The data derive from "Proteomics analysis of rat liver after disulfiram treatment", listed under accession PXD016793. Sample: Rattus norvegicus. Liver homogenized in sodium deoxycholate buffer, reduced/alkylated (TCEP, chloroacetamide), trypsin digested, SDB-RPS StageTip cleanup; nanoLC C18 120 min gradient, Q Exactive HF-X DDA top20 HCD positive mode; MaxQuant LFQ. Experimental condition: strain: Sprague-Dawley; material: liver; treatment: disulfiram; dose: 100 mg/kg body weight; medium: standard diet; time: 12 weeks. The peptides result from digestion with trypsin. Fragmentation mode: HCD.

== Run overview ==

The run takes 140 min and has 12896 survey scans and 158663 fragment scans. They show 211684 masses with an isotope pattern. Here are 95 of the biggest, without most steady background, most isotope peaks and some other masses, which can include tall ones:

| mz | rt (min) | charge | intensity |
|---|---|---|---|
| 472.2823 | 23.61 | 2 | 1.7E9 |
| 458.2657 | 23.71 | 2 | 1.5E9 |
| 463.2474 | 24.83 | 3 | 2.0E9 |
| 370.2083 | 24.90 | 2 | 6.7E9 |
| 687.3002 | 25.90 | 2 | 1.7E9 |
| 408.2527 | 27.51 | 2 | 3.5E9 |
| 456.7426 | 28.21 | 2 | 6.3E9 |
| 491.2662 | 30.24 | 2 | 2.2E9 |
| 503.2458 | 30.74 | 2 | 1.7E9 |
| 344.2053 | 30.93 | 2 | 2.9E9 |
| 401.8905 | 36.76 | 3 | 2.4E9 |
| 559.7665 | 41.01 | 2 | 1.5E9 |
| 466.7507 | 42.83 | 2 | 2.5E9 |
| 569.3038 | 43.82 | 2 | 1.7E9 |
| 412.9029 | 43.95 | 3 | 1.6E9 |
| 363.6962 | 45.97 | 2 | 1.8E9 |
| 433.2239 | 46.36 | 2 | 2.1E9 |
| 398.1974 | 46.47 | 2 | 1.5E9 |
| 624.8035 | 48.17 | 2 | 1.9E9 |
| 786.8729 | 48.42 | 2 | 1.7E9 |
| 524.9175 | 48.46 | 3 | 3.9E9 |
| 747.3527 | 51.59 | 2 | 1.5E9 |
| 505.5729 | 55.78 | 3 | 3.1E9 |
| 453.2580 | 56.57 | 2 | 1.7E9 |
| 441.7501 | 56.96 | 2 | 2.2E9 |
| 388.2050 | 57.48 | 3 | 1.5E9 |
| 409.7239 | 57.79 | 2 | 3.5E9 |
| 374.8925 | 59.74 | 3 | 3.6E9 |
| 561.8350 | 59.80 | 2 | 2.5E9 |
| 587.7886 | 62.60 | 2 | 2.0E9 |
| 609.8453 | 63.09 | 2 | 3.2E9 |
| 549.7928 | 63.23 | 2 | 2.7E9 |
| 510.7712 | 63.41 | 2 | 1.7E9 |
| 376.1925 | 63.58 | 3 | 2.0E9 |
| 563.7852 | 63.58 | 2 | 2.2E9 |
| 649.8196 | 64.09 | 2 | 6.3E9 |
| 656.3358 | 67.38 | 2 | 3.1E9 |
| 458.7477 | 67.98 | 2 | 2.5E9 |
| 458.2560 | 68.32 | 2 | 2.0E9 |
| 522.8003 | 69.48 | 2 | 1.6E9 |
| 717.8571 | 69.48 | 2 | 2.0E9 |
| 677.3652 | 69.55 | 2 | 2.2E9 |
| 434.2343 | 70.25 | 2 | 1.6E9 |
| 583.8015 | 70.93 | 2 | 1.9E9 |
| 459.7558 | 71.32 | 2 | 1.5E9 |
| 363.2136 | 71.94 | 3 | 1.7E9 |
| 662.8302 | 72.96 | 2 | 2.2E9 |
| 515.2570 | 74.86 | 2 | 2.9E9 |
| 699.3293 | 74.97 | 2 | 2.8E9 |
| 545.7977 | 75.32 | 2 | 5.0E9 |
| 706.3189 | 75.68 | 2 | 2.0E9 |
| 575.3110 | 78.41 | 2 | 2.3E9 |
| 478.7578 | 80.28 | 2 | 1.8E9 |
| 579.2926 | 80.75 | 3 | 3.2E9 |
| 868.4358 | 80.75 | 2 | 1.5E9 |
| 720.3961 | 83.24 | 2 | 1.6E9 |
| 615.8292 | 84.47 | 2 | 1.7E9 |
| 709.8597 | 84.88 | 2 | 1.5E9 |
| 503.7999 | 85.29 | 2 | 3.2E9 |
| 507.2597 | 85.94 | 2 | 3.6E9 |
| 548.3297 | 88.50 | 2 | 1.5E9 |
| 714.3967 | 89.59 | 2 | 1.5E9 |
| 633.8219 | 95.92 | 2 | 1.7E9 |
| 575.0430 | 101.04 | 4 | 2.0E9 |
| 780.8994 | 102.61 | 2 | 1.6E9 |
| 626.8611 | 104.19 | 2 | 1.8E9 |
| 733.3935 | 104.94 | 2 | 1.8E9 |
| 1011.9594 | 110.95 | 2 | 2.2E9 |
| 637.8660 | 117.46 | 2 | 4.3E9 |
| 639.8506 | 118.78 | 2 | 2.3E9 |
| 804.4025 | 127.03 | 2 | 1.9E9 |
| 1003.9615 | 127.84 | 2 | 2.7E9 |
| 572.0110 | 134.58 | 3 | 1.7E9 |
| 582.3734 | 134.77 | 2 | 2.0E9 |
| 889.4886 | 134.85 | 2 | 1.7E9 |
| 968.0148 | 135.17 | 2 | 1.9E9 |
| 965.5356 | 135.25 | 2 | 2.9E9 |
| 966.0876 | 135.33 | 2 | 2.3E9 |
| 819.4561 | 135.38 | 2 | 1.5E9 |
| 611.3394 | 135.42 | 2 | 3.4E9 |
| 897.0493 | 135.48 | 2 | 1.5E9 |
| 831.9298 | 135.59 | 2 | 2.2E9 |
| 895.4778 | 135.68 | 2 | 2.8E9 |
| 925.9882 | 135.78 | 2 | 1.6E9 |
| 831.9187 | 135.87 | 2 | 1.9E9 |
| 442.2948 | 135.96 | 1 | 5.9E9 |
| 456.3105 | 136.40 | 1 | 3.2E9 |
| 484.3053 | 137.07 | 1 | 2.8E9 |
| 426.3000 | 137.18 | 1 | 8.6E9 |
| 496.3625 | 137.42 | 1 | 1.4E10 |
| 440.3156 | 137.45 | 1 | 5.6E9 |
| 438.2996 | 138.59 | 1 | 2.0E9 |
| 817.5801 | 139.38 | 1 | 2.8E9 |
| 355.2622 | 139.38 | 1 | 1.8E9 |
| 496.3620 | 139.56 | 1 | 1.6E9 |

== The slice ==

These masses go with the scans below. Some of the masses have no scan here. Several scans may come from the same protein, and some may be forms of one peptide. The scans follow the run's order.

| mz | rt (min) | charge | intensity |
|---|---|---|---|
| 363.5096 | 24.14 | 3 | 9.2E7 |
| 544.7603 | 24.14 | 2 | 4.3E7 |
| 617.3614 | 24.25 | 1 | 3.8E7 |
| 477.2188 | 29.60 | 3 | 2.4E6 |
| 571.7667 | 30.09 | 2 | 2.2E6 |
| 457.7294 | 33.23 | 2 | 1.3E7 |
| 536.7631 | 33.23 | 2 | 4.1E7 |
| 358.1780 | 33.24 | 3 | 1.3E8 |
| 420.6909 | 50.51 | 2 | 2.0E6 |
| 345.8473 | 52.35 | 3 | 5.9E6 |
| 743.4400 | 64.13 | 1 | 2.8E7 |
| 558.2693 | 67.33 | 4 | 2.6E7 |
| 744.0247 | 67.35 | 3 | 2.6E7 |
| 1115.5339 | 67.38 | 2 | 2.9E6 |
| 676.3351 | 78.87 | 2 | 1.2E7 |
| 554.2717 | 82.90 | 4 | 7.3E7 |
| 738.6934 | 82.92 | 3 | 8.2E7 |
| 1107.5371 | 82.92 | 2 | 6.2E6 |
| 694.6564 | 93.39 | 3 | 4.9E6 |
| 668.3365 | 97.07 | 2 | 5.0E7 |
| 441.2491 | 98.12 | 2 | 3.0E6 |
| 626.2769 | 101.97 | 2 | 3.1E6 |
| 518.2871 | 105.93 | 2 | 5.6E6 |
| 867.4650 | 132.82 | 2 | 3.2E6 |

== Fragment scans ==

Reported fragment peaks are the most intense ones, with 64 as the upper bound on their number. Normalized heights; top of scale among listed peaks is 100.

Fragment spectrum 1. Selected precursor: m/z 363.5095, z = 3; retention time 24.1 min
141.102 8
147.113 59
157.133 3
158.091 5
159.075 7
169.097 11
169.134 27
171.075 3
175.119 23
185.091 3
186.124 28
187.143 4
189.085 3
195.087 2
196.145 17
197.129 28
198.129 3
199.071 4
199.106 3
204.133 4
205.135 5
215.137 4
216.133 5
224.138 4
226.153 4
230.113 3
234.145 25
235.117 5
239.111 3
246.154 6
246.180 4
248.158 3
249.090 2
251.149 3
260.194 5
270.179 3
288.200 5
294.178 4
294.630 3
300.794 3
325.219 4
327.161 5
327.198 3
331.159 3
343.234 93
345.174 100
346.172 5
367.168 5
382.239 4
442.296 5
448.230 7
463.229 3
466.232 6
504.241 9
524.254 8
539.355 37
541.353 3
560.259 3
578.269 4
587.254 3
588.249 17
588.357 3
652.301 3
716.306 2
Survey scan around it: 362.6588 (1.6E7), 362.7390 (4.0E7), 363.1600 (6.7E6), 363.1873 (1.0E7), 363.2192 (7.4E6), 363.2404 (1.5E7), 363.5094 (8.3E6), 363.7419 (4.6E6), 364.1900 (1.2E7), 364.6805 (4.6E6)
Assigned peaks: y1-17 158.09; b2 159.08; y1 175.12; y4(2+) 294.63; y4-64 524.25; y4 588.25; y5 716.31
Candidate peptides:
1. SALTQHM[Oxidation]ER, probable, 90%

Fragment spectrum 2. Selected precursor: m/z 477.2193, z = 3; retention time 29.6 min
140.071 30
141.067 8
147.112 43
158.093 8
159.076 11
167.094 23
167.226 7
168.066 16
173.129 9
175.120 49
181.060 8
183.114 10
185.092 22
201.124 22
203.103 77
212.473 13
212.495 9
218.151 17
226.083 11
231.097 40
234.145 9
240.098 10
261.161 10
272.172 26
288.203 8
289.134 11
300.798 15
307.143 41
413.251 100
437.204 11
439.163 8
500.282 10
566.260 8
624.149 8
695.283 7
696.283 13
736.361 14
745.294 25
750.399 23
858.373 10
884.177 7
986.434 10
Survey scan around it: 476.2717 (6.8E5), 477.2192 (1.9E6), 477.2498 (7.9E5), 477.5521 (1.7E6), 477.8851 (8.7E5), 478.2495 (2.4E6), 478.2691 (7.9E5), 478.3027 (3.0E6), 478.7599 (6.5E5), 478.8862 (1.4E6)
Assigned peaks: y1 147.11; a2 203.10; b2 231.10; y2-18 289.13; y2 307.14; y5 745.29; y6 858.37; y7 986.43
Candidate peptides:
1. TEVNQIH[Carbamidomethyl]EDC[Carbamidomethyl]K, likely, 65%
2. TEVNQIHE[Carbamidomethyl]DC[Carbamidomethyl]K, unlikely, 5%

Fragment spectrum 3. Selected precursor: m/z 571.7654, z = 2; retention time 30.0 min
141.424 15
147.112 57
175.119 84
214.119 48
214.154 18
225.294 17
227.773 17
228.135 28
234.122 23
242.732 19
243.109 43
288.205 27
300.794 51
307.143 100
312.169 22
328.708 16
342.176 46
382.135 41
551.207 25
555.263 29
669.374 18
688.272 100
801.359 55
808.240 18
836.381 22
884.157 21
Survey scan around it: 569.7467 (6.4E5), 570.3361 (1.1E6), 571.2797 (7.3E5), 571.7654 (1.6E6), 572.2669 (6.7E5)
Assigned peaks: y1 147.11; b2 214.12; int NQ 243.11; y2 307.14; b3 342.18; int HED 382.14; y4 551.21; y5 688.27; y6 801.36; b7 836.38
Candidate peptides:
1. VNQIHEDC[Carbamidomethyl]K, confident, 99%

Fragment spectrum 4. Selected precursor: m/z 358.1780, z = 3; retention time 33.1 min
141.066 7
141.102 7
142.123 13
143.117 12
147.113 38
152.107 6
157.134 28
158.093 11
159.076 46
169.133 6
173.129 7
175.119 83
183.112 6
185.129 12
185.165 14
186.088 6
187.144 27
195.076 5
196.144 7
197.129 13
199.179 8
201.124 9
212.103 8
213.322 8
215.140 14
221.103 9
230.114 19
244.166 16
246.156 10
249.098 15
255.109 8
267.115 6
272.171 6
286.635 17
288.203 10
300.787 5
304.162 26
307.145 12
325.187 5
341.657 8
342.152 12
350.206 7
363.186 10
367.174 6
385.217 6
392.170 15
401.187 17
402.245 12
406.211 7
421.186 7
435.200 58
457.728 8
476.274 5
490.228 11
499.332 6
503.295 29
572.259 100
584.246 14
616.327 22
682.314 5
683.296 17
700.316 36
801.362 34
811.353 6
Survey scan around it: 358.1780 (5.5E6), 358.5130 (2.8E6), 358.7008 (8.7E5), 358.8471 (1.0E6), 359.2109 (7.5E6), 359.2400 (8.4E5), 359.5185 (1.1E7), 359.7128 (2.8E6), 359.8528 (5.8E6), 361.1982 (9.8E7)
Against scan 1, this peptide measures about 15.99 Da lighter. The peaks in common include that scan's b2 and y1. Shifted by that mass, divided by the ion's charge: scan 1's y4 to 572.26, y4(2+) to 286.64, y5 to 700.32.
Assigned peaks: b2-18 141.07; int AL-28 157.13; y1-17 158.09; b2 159.08; y1 175.12; int AL 185.13; int LT-28 187.14; int LT-18 197.13; int TQ-18 212.10; int LT 215.14; int TQ 230.11; a3 244.17; y4(2+) 286.64; y2 304.16; y5-18(2+) 341.66; y5-17(2+) 342.15; int TQH 367.17; y6(2+) 401.19; y3 435.20; y7(2+) 457.73; y4 572.26; y5-18 682.31; y5-17 683.30; y5 700.32; y6 801.36
Candidate peptides:
1. SALTQHMER, confident, 99%

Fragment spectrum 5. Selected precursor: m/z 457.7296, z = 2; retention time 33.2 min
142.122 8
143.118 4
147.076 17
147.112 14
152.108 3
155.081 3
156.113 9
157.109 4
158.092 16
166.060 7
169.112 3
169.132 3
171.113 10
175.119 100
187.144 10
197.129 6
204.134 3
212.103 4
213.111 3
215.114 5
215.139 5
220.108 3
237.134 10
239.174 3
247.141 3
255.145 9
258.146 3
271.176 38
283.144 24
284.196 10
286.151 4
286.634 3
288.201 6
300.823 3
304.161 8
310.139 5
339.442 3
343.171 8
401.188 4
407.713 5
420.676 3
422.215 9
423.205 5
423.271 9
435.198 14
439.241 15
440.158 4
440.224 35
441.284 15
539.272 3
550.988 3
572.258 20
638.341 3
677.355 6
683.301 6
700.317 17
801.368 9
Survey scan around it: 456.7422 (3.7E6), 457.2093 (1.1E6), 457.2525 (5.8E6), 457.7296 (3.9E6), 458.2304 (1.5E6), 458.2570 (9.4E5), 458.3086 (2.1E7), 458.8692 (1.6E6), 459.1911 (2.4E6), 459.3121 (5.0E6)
Against scan 4, this peptide measures about 158.07 Da lighter. The two peak together, so the shorter may have broken off the longer in the ion source. Recurring here: that scan's y1, y2, y3, y4, y4(2+), y5, y6 and y6(2+).
Assigned peaks: y1-18 157.11; y1-17 158.09; y1 175.12; a2 187.14; b2-18 197.13; b2 215.14; y2-18 286.15; y4(2+) 286.63; y2 304.16; y6(2+) 401.19; y3 435.20; y4 572.26; y5 700.32; y6 801.37
Candidate peptides:
1. LTQHMER, confident, 99%

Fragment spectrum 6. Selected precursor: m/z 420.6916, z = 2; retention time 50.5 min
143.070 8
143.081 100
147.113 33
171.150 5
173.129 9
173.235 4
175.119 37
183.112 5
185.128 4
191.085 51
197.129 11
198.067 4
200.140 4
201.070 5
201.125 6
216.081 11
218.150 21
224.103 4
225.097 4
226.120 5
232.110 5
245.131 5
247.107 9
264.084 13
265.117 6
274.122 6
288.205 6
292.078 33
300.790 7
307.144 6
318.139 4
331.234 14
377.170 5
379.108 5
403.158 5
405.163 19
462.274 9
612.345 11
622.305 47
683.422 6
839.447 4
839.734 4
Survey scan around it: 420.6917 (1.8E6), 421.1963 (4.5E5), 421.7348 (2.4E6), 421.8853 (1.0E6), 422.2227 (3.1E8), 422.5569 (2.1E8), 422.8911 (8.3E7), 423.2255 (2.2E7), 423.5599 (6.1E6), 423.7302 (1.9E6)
Assigned peaks: y1 147.11; a2 191.09; y2-18 200.14; b2-18 201.07; y2-17 201.13; y2 218.15; y3 331.23; b3 379.11; int C[Carbamidomethyl]ML 405.16; y4 462.27; y5 622.31
Candidate peptides:
1. SMC[Carbamidomethyl]MLAK, confident, 99%

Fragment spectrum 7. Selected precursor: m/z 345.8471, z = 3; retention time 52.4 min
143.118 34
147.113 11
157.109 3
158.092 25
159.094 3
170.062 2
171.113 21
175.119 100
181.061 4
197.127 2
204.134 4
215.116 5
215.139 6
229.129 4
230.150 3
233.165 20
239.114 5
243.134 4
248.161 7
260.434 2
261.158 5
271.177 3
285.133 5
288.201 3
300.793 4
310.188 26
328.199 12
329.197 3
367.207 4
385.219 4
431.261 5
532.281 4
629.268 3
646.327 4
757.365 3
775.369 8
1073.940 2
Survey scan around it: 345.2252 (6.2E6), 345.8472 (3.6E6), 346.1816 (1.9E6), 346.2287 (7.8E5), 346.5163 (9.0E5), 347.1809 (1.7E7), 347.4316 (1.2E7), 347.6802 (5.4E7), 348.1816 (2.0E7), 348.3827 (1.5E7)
Assigned peaks: y1 147.11; y2-18 230.15; a2 233.17; y2 248.16; b2 261.16; y3-18 367.21; y3 385.22; y4 532.28; y5 646.33; y6-18 757.37; y6 775.37
Candidate peptides:
1. FIENFHTK, confident, 99%

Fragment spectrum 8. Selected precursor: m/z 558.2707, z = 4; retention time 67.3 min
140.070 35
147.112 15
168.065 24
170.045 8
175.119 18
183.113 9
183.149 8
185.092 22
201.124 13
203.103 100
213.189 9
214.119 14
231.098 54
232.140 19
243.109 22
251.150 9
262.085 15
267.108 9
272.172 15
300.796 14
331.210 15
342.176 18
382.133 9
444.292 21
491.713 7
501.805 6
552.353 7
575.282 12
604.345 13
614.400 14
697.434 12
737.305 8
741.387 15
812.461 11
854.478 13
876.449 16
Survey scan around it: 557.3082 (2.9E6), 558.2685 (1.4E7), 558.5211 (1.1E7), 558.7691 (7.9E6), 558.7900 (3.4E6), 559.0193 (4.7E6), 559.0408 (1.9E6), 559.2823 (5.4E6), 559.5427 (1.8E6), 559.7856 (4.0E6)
Assigned peaks: y1 175.12; a2 203.10; int VN 214.12; b2 231.10; y2 232.14; int NQ 243.11; int IH 251.15; int HE 267.11; y3 331.21; int VNQ 342.18; int HED 382.13; y4 444.29; y6 614.40; y7-64 697.43; y8-64 812.46
Candidate peptides:
1. TEVNQIHEDC[Carbamidomethyl]KDM[Oxidation]GLLVGR, probable, 90%

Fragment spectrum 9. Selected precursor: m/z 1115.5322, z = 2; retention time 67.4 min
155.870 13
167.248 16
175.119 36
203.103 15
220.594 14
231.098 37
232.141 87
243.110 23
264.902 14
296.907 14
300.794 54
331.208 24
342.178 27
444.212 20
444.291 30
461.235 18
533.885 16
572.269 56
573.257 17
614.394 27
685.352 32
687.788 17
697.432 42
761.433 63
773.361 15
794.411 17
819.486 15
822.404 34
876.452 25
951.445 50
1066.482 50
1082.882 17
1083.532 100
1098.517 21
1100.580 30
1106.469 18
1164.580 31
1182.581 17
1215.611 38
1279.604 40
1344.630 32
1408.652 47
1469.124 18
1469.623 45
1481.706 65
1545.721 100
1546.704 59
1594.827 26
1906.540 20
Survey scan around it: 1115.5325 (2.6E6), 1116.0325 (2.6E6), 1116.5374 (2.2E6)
Same neutral mass as scan 8, in a different charge state and at about the same time. Recurring here: that scan's b2, y1, y2, y3, y4 and y6.
Assigned peaks: y1 175.12; a2 203.10; b2 231.10; y2 232.14; int NQ 243.11; y3 331.21; int VNQ 342.18; b4 444.21; y4 444.29; b5 572.27; y6 614.39; b6 685.35; y7-64 697.43; y7 761.43; y13(2+) 773.36; a7 794.41; b7 822.40; y8 876.45; b8 951.45; b9 1066.48; prec-64(2+) 1083.53; y10-64 1100.58; y10 1164.58; y11-64 1215.61; y11 1279.60; y12 1408.65; b12 1469.62; y13-64 1481.71; y13 1545.72
Candidate peptides:
1. TEVNQIHEDC[Carbamidomethyl]KDM[Oxidation]GLLVGR, confident, 99%

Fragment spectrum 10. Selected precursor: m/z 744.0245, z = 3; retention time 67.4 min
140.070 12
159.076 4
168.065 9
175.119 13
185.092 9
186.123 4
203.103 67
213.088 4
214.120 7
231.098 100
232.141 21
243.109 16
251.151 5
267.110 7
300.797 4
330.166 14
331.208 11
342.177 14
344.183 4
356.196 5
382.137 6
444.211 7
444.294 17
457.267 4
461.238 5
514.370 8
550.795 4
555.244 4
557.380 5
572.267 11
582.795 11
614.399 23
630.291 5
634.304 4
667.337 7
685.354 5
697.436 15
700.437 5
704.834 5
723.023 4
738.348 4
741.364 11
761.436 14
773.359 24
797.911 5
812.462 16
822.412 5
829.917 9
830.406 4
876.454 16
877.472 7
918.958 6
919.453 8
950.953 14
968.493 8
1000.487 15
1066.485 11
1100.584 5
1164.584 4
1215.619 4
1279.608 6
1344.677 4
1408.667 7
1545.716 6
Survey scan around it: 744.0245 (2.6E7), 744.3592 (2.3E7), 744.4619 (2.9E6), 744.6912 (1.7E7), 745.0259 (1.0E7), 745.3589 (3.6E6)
Same neutral mass as scan 9, in a different charge state and at about the same time. The peaks in common include that scan's y6, y7, y8, y10, y11, y12, y13 and y13(2+).
Assigned peaks: y1 175.12; int VN-28 186.12; a2 203.10; b2-18 213.09; int VN 214.12; b2 231.10; y2 232.14; int NQ 243.11; int IH 251.15; int HE 267.11; b3 330.17; y3 331.21; int VNQ 342.18; int NQI 356.20; int HED 382.14; b4 444.21; y4 444.29; y10-64(2+) 550.80; b5-17 555.24; y5 557.38; b5 572.27; y10(2+) 582.80; y6 614.40; y16(3+) 634.30; b6-18 667.34; b6 685.35; y7-64 697.44; y12(2+) 704.83; prec-17(3+) 738.35; y13-64(2+) 741.36; y7 761.44; y13(2+) 773.36; y8-64 812.46; b7 822.41; y8 876.45; y16-64(2+) 918.96; y16-64(2+) M+1 919.45; y16(2+) 950.95; y17-64(2+) 968.49; y17(2+) 1000.49; b9 1066.49; y10-64 1100.58; y10 1164.58; y11-64 1215.62; y11 1279.61; y12 1408.67; y13 1545.72
Candidate peptides:
1. TEVNQIHEDC[Carbamidomethyl]KDM[Oxidation]GLLVGR, confident, 99%

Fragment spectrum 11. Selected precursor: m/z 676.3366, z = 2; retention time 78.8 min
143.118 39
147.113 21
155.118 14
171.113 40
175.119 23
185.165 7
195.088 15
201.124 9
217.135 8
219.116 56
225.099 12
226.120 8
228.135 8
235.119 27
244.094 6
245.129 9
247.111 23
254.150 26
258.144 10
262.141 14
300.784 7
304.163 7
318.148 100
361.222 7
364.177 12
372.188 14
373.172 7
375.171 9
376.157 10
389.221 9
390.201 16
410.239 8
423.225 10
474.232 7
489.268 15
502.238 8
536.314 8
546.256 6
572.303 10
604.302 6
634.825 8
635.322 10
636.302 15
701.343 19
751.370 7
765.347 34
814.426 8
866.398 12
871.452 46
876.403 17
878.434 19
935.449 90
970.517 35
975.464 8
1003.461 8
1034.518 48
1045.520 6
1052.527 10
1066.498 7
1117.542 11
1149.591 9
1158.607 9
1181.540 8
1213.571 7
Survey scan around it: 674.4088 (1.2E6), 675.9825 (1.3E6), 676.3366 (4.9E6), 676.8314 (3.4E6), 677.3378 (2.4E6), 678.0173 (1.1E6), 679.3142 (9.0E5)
Assigned peaks: a2 143.12; y1 147.11; b2 171.11; int M[Oxidation]V-28 219.12; int VQ 228.14; int QD 244.09; int M[Oxidation]V 247.11; b3-64 254.15; y2 262.14; b3 318.15; y3-18 372.19; y3-17 373.17; int M[Oxidation]VQ 375.17; y3 390.20; b5-64 410.24; b5 474.23; y4 489.27; y5-64 572.30; y5 636.30; y6-64 701.34; y6 765.35; y7-64 814.43; y8-64 871.45; y7 878.43; y8 935.45; y9-64 970.52; y9 1034.52; y10 1181.54
Candidate peptides:
1. GLM[Oxidation]VGIEM[Oxidation]VQDK, confident, 99%

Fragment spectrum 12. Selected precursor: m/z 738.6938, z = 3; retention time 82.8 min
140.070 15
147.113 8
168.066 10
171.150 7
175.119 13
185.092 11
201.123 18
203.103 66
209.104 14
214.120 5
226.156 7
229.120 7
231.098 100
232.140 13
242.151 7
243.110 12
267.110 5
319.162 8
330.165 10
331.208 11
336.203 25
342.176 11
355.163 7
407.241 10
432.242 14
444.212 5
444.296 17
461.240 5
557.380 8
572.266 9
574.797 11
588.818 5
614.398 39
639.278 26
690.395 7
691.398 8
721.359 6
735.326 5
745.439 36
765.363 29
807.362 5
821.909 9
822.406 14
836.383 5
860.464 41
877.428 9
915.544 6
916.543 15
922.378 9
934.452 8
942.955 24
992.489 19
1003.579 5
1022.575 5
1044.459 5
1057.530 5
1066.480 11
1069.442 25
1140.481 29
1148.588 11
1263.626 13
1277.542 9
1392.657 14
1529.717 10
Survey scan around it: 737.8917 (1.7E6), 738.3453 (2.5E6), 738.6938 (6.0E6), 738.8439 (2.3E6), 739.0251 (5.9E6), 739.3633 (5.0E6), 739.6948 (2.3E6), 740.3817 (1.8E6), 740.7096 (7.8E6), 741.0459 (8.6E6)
Against scan 9, this peptide measures about 15.99 Da lighter. The peaks in common include that scan's b5, b7, b9, y1, y2, y3, y4 and y6. Shifted by that mass: scan 9's y7 to 745.44, y8 to 860.46, y10 to 1148.59, y11 to 1263.63, y12 to 1392.66.
Assigned peaks: y1 175.12; int EV-28 201.12; a2 203.10; int VN 214.12; int EV 229.12; b2 231.10; y2 232.14; int QI 242.15; int NQ 243.11; int HE 267.11; b3 330.17; y3 331.21; int VNQ 342.18; b4 444.21; y4 444.30; y5 557.38; b5 572.27; y10(2+) 574.80; y6 614.40; b12(2+) 735.33; y7 745.44; y13(2+) 765.36; y14(2+) 821.91; b7 822.41; y8 860.46; y15-17(2+) 877.43; y16(2+) 942.96; y17(2+) 992.49; b9 1066.48; y10 1148.59; y11 1263.63; y12 1392.66; y13 1529.72
Candidate peptides:
1. TEVNQIHEDC[Carbamidomethyl]KDMGLLVGR, confident, 99%
Looks chimeric with: VVHAFDMEDLGDK, 2+, precursor 738.35. Ions: y1 147.11; y3 319.16; b3 336.20; b4 407.24; y4 432.24; y8 922.38; y9 1069.44; y10 1140.48; y11 1277.54

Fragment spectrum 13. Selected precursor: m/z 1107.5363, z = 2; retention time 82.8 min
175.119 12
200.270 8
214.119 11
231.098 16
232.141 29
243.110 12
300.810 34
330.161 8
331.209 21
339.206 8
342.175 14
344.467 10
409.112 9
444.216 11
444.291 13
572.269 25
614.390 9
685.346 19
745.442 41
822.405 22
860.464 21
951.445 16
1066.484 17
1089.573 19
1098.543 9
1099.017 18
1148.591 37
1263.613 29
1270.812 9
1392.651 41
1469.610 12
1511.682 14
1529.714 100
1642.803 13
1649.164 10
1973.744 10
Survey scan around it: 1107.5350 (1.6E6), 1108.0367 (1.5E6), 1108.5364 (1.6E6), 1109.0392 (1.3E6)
The same neutral mass as scan 12, in a different charge state and at about the same time. Recurring here: that scan's y4, y6, y7, y8, y10, y11, y12 and y13.
Assigned peaks: y1 175.12; int VN 214.12; b2 231.10; y2 232.14; int NQ 243.11; b3 330.16; y3 331.21; int VNQ 342.18; b4 444.22; y4 444.29; b5 572.27; y6 614.39; b6 685.35; y7 745.44; b7 822.41; y8 860.46; b8 951.45; b9 1066.48; prec-18(2+) 1098.54; prec-17(2+) 1099.02; y10 1148.59; y11 1263.61; y12 1392.65; b12 1469.61; y13-18 1511.68; y13 1529.71; y14 1642.80
Candidate peptides:
1. TEVNQIHEDC[Carbamidomethyl]KDMGLLVGR, confident, 99%

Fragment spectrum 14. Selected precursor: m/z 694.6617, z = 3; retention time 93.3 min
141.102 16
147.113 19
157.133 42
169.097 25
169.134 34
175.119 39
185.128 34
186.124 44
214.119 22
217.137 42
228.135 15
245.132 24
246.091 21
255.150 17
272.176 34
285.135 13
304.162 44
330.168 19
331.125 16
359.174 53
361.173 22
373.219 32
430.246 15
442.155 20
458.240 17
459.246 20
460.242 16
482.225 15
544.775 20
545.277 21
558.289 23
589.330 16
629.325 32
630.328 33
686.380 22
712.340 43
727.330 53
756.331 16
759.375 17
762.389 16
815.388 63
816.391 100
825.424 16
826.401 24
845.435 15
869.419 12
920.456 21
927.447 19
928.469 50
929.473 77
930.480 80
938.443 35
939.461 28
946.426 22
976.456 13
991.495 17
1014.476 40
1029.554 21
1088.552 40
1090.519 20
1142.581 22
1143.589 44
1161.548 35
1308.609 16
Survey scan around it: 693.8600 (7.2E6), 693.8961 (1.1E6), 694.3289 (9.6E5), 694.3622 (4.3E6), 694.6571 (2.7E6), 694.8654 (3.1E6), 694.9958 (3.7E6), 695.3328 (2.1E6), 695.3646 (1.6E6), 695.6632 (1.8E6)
Assigned peaks: a2 157.13; y1 175.12; b2 185.13; y3 373.22; y6 727.33; b7-18 756.33; y7 826.40; y8 927.45; y9 1014.48; y10 1161.55; y11 1308.61
Candidate peptides:
1. LAQTNDMFFSTVGC[Carbamidomethyl]HPTR, probable, 90%
Looks chimeric with: IMNVIGEPIDER, 2+, precursor 693.36. Ions: b2 245.13; y2 304.16; b3 359.17; b4 458.24; y5 629.33; y7 815.39; y8 928.47

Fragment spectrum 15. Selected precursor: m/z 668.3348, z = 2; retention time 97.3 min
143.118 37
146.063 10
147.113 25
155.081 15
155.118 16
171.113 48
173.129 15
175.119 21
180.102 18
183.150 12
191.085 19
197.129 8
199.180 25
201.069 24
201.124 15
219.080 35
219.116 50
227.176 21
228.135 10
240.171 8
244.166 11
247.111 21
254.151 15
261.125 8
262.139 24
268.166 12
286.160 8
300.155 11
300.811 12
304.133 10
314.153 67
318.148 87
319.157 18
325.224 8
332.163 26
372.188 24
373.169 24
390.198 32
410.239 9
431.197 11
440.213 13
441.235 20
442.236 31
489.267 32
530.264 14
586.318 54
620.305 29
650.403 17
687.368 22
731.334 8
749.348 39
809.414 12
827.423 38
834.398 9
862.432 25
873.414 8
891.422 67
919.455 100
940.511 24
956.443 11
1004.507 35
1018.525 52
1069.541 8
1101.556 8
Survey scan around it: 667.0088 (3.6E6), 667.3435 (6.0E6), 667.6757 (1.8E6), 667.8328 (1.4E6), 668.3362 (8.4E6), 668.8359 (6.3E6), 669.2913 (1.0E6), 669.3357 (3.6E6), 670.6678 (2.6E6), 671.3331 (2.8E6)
Against scan 11, this peptide measures about 16.00 Da lighter. Shared peaks include that scan's b2, b3, y1, y2, y3 and y4. Moved by the same mass: that scan's y5 to 620.31, y6 to 749.35, y7 to 862.43, y8 to 919.46, y9 to 1018.53.
Assigned peaks: a2 143.12; y1 147.11; b2 171.11; b3-64 254.15; y2 262.14; int GIE 300.16; int M[Oxidation]VG 304.13; b3 318.15; y3-18 372.19; y3-17 373.17; y3 390.20; b5-64 410.24; int GIEM 431.20; y4 489.27; y5 620.31; y6-18 731.33; y6 749.35; y7 862.43; y8 919.46; y9 1018.53; y10-64 1101.56
Candidate peptides:
1. GLM[Oxidation]VGIEMVQDK, confident, 99%
Looks chimeric with: GPILM[Oxidation]ELQTYR, 2+, precursor 668.85. Ions: b2 155.08; y1 175.12; b3 268.17; y6 809.41; y7 956.44; y8 1069.54

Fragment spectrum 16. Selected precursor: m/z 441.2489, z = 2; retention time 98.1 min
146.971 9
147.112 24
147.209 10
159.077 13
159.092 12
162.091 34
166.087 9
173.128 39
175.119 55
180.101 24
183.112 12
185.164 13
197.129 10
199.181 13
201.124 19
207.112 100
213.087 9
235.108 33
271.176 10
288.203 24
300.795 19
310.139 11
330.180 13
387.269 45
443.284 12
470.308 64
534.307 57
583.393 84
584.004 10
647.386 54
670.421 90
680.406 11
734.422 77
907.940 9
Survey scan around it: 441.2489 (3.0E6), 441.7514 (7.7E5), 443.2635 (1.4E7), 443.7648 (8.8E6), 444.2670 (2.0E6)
Assigned peaks: int SL-28 173.13; y1 175.12; int SL-18 183.11; int SL 201.12; a2 207.11; b2 235.11; y2-17 271.18; y2 288.20; b3-18 330.18; y3 387.27; y4-64 470.31; y4 534.31; y5-64 583.39; y5 647.39; y6-64 670.42; y6 734.42
Candidate peptides:
1. FSLM[Oxidation]VLR, confident, 99%

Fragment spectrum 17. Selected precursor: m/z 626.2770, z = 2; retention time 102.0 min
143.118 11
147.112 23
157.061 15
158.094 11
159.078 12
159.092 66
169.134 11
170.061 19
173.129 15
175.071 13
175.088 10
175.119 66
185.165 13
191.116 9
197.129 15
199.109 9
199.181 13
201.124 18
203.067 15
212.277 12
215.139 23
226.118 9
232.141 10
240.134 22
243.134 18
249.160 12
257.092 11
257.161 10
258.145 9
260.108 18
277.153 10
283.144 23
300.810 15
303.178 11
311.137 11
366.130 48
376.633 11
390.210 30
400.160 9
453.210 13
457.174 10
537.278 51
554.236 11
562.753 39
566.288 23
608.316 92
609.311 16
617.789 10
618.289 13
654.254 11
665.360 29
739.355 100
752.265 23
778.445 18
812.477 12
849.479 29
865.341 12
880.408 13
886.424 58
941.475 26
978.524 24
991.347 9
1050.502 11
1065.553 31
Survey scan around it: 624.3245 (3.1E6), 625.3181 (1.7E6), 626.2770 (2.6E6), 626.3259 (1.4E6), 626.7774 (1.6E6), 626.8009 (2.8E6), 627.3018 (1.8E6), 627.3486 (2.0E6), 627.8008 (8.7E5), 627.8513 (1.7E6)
Assigned peaks: y1-17 158.09; a2 175.07; y1 175.12; b2 203.07; y2 232.14; y3 303.18; b3 366.13; y4 390.21; y5 537.28; y6 608.32; y7 739.36; y8 886.42
Candidate peptides:
1. SDYFMAFSAGR, confident, 99%

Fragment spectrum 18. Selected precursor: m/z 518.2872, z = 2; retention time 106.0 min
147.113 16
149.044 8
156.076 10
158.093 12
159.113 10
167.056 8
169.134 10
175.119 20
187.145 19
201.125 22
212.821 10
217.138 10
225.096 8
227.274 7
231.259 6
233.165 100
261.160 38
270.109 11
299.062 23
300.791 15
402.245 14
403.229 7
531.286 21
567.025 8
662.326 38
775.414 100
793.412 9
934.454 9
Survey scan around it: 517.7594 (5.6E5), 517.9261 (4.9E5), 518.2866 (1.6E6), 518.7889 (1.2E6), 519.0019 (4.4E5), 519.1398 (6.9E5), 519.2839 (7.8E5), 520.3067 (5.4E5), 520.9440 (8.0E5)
Assigned peaks: y1-17 158.09; y1 175.12; a2 233.17; b2 261.16; y3 402.25; y4 531.29; y5 662.33; y6 775.41
Candidate peptides:
1. FILMEINR, confident, 99%

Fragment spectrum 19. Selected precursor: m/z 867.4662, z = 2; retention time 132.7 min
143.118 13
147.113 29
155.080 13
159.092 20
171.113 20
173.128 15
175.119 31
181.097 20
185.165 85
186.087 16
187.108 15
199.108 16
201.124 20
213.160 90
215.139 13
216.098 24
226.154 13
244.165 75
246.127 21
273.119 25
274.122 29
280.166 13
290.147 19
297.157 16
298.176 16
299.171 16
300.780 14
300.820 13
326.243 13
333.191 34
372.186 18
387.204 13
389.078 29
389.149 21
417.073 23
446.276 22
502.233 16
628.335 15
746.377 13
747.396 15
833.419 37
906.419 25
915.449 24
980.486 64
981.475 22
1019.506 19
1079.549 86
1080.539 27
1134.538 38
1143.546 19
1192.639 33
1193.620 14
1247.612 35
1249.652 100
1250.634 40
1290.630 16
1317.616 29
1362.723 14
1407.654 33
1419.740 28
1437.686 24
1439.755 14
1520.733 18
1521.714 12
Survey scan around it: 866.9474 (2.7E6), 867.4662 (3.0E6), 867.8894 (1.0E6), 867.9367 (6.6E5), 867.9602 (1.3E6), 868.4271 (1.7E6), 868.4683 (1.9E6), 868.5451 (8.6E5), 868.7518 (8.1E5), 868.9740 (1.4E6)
Assigned peaks: y1 147.11; immonium W 159.09; b2 187.11; int SQG 273.12; b3-18 297.16; int QGL 299.17; y2 333.19; b4 372.19; y3 446.28; y6 746.38; y7 833.42; y8 980.49; y9 1079.55; y10 1192.64; y11 1249.65; y12 1362.72; y13 1419.74
Candidate peptides:
1. VSQGLGIVFSNGEIWK, confident, 99%

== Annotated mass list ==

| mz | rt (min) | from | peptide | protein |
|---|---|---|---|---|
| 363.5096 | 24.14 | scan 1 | SALTQHM[Oxidation]ER | Agxt2 |
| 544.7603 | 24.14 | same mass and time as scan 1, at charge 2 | SALTQHM[Oxidation]ER | Agxt2 |
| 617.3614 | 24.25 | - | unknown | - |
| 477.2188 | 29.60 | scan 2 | TEVNQIH[Carbamidomethyl]EDC[Carbamidomethyl]K (uncertain) | Agxt2, if the peptide is right |
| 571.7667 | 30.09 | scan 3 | VNQIHEDC[Carbamidomethyl]K | Agxt2 |
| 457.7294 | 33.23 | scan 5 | LTQHMER | Agxt2 |
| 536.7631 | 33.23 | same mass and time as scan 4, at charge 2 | SALTQHMER | Agxt2 |
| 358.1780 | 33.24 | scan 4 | SALTQHMER | Agxt2 |
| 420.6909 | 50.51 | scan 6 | SMC[Carbamidomethyl]MLAK | Cyp2c70 |
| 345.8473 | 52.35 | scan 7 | FIENFHTK | Cyp2c70 |
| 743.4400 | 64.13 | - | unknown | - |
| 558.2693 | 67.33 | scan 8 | TEVNQIHEDC[Carbamidomethyl]KDM[Oxidation]GLLVGR | Agxt2 |
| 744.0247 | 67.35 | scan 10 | TEVNQIHEDC[Carbamidomethyl]KDM[Oxidation]GLLVGR | Agxt2 |
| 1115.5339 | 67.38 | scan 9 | TEVNQIHEDC[Carbamidomethyl]KDM[Oxidation]GLLVGR | Agxt2 |
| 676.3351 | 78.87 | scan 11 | GLM[Oxidation]VGIEM[Oxidation]VQDK | Agxt2 |
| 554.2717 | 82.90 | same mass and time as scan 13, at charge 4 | TEVNQIHEDC[Carbamidomethyl]KDMGLLVGR | Agxt2 |
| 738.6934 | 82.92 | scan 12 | TEVNQIHEDC[Carbamidomethyl]KDMGLLVGR | Agxt2 |
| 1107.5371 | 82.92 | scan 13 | TEVNQIHEDC[Carbamidomethyl]KDMGLLVGR | Agxt2 |
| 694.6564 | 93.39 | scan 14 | LAQTNDMFFSTVGC[Carbamidomethyl]HPTR | Tatdn1 |
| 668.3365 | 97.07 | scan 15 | GLM[Oxidation]VGIEMVQDK | Agxt2 |
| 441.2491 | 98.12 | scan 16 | FSLM[Oxidation]VLR | Cyp2c70 |
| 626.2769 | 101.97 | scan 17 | SDYFMAFSAGR | Cyp2c70 |
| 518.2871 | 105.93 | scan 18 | FILMEINR | Cyp2c70 |
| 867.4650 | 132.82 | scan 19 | VSQGLGIVFSNGEIWK | Cyp2c70 |

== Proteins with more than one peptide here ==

- Scans 1, 3, 4, 5, 8, 9, 10, 11, 12, 13 and 15: 5 peptides of Alanine--glyoxylate aminotransferase 2, mitochondrial (Agxt2, Q64565). These scans cover residues 433-444, 453-471 and 501-509 of its 512 residues. Scan 2 may belong here too.
- Scans 6, 7, 16, 17, 18 and 19: 6 peptides of Cytochrome P450 2C70 (Cyp2c70, P19225). These scans cover residues 53-59, 106-121, 126-132, 197-204, 242-249 and 421-431 of its 489 residues.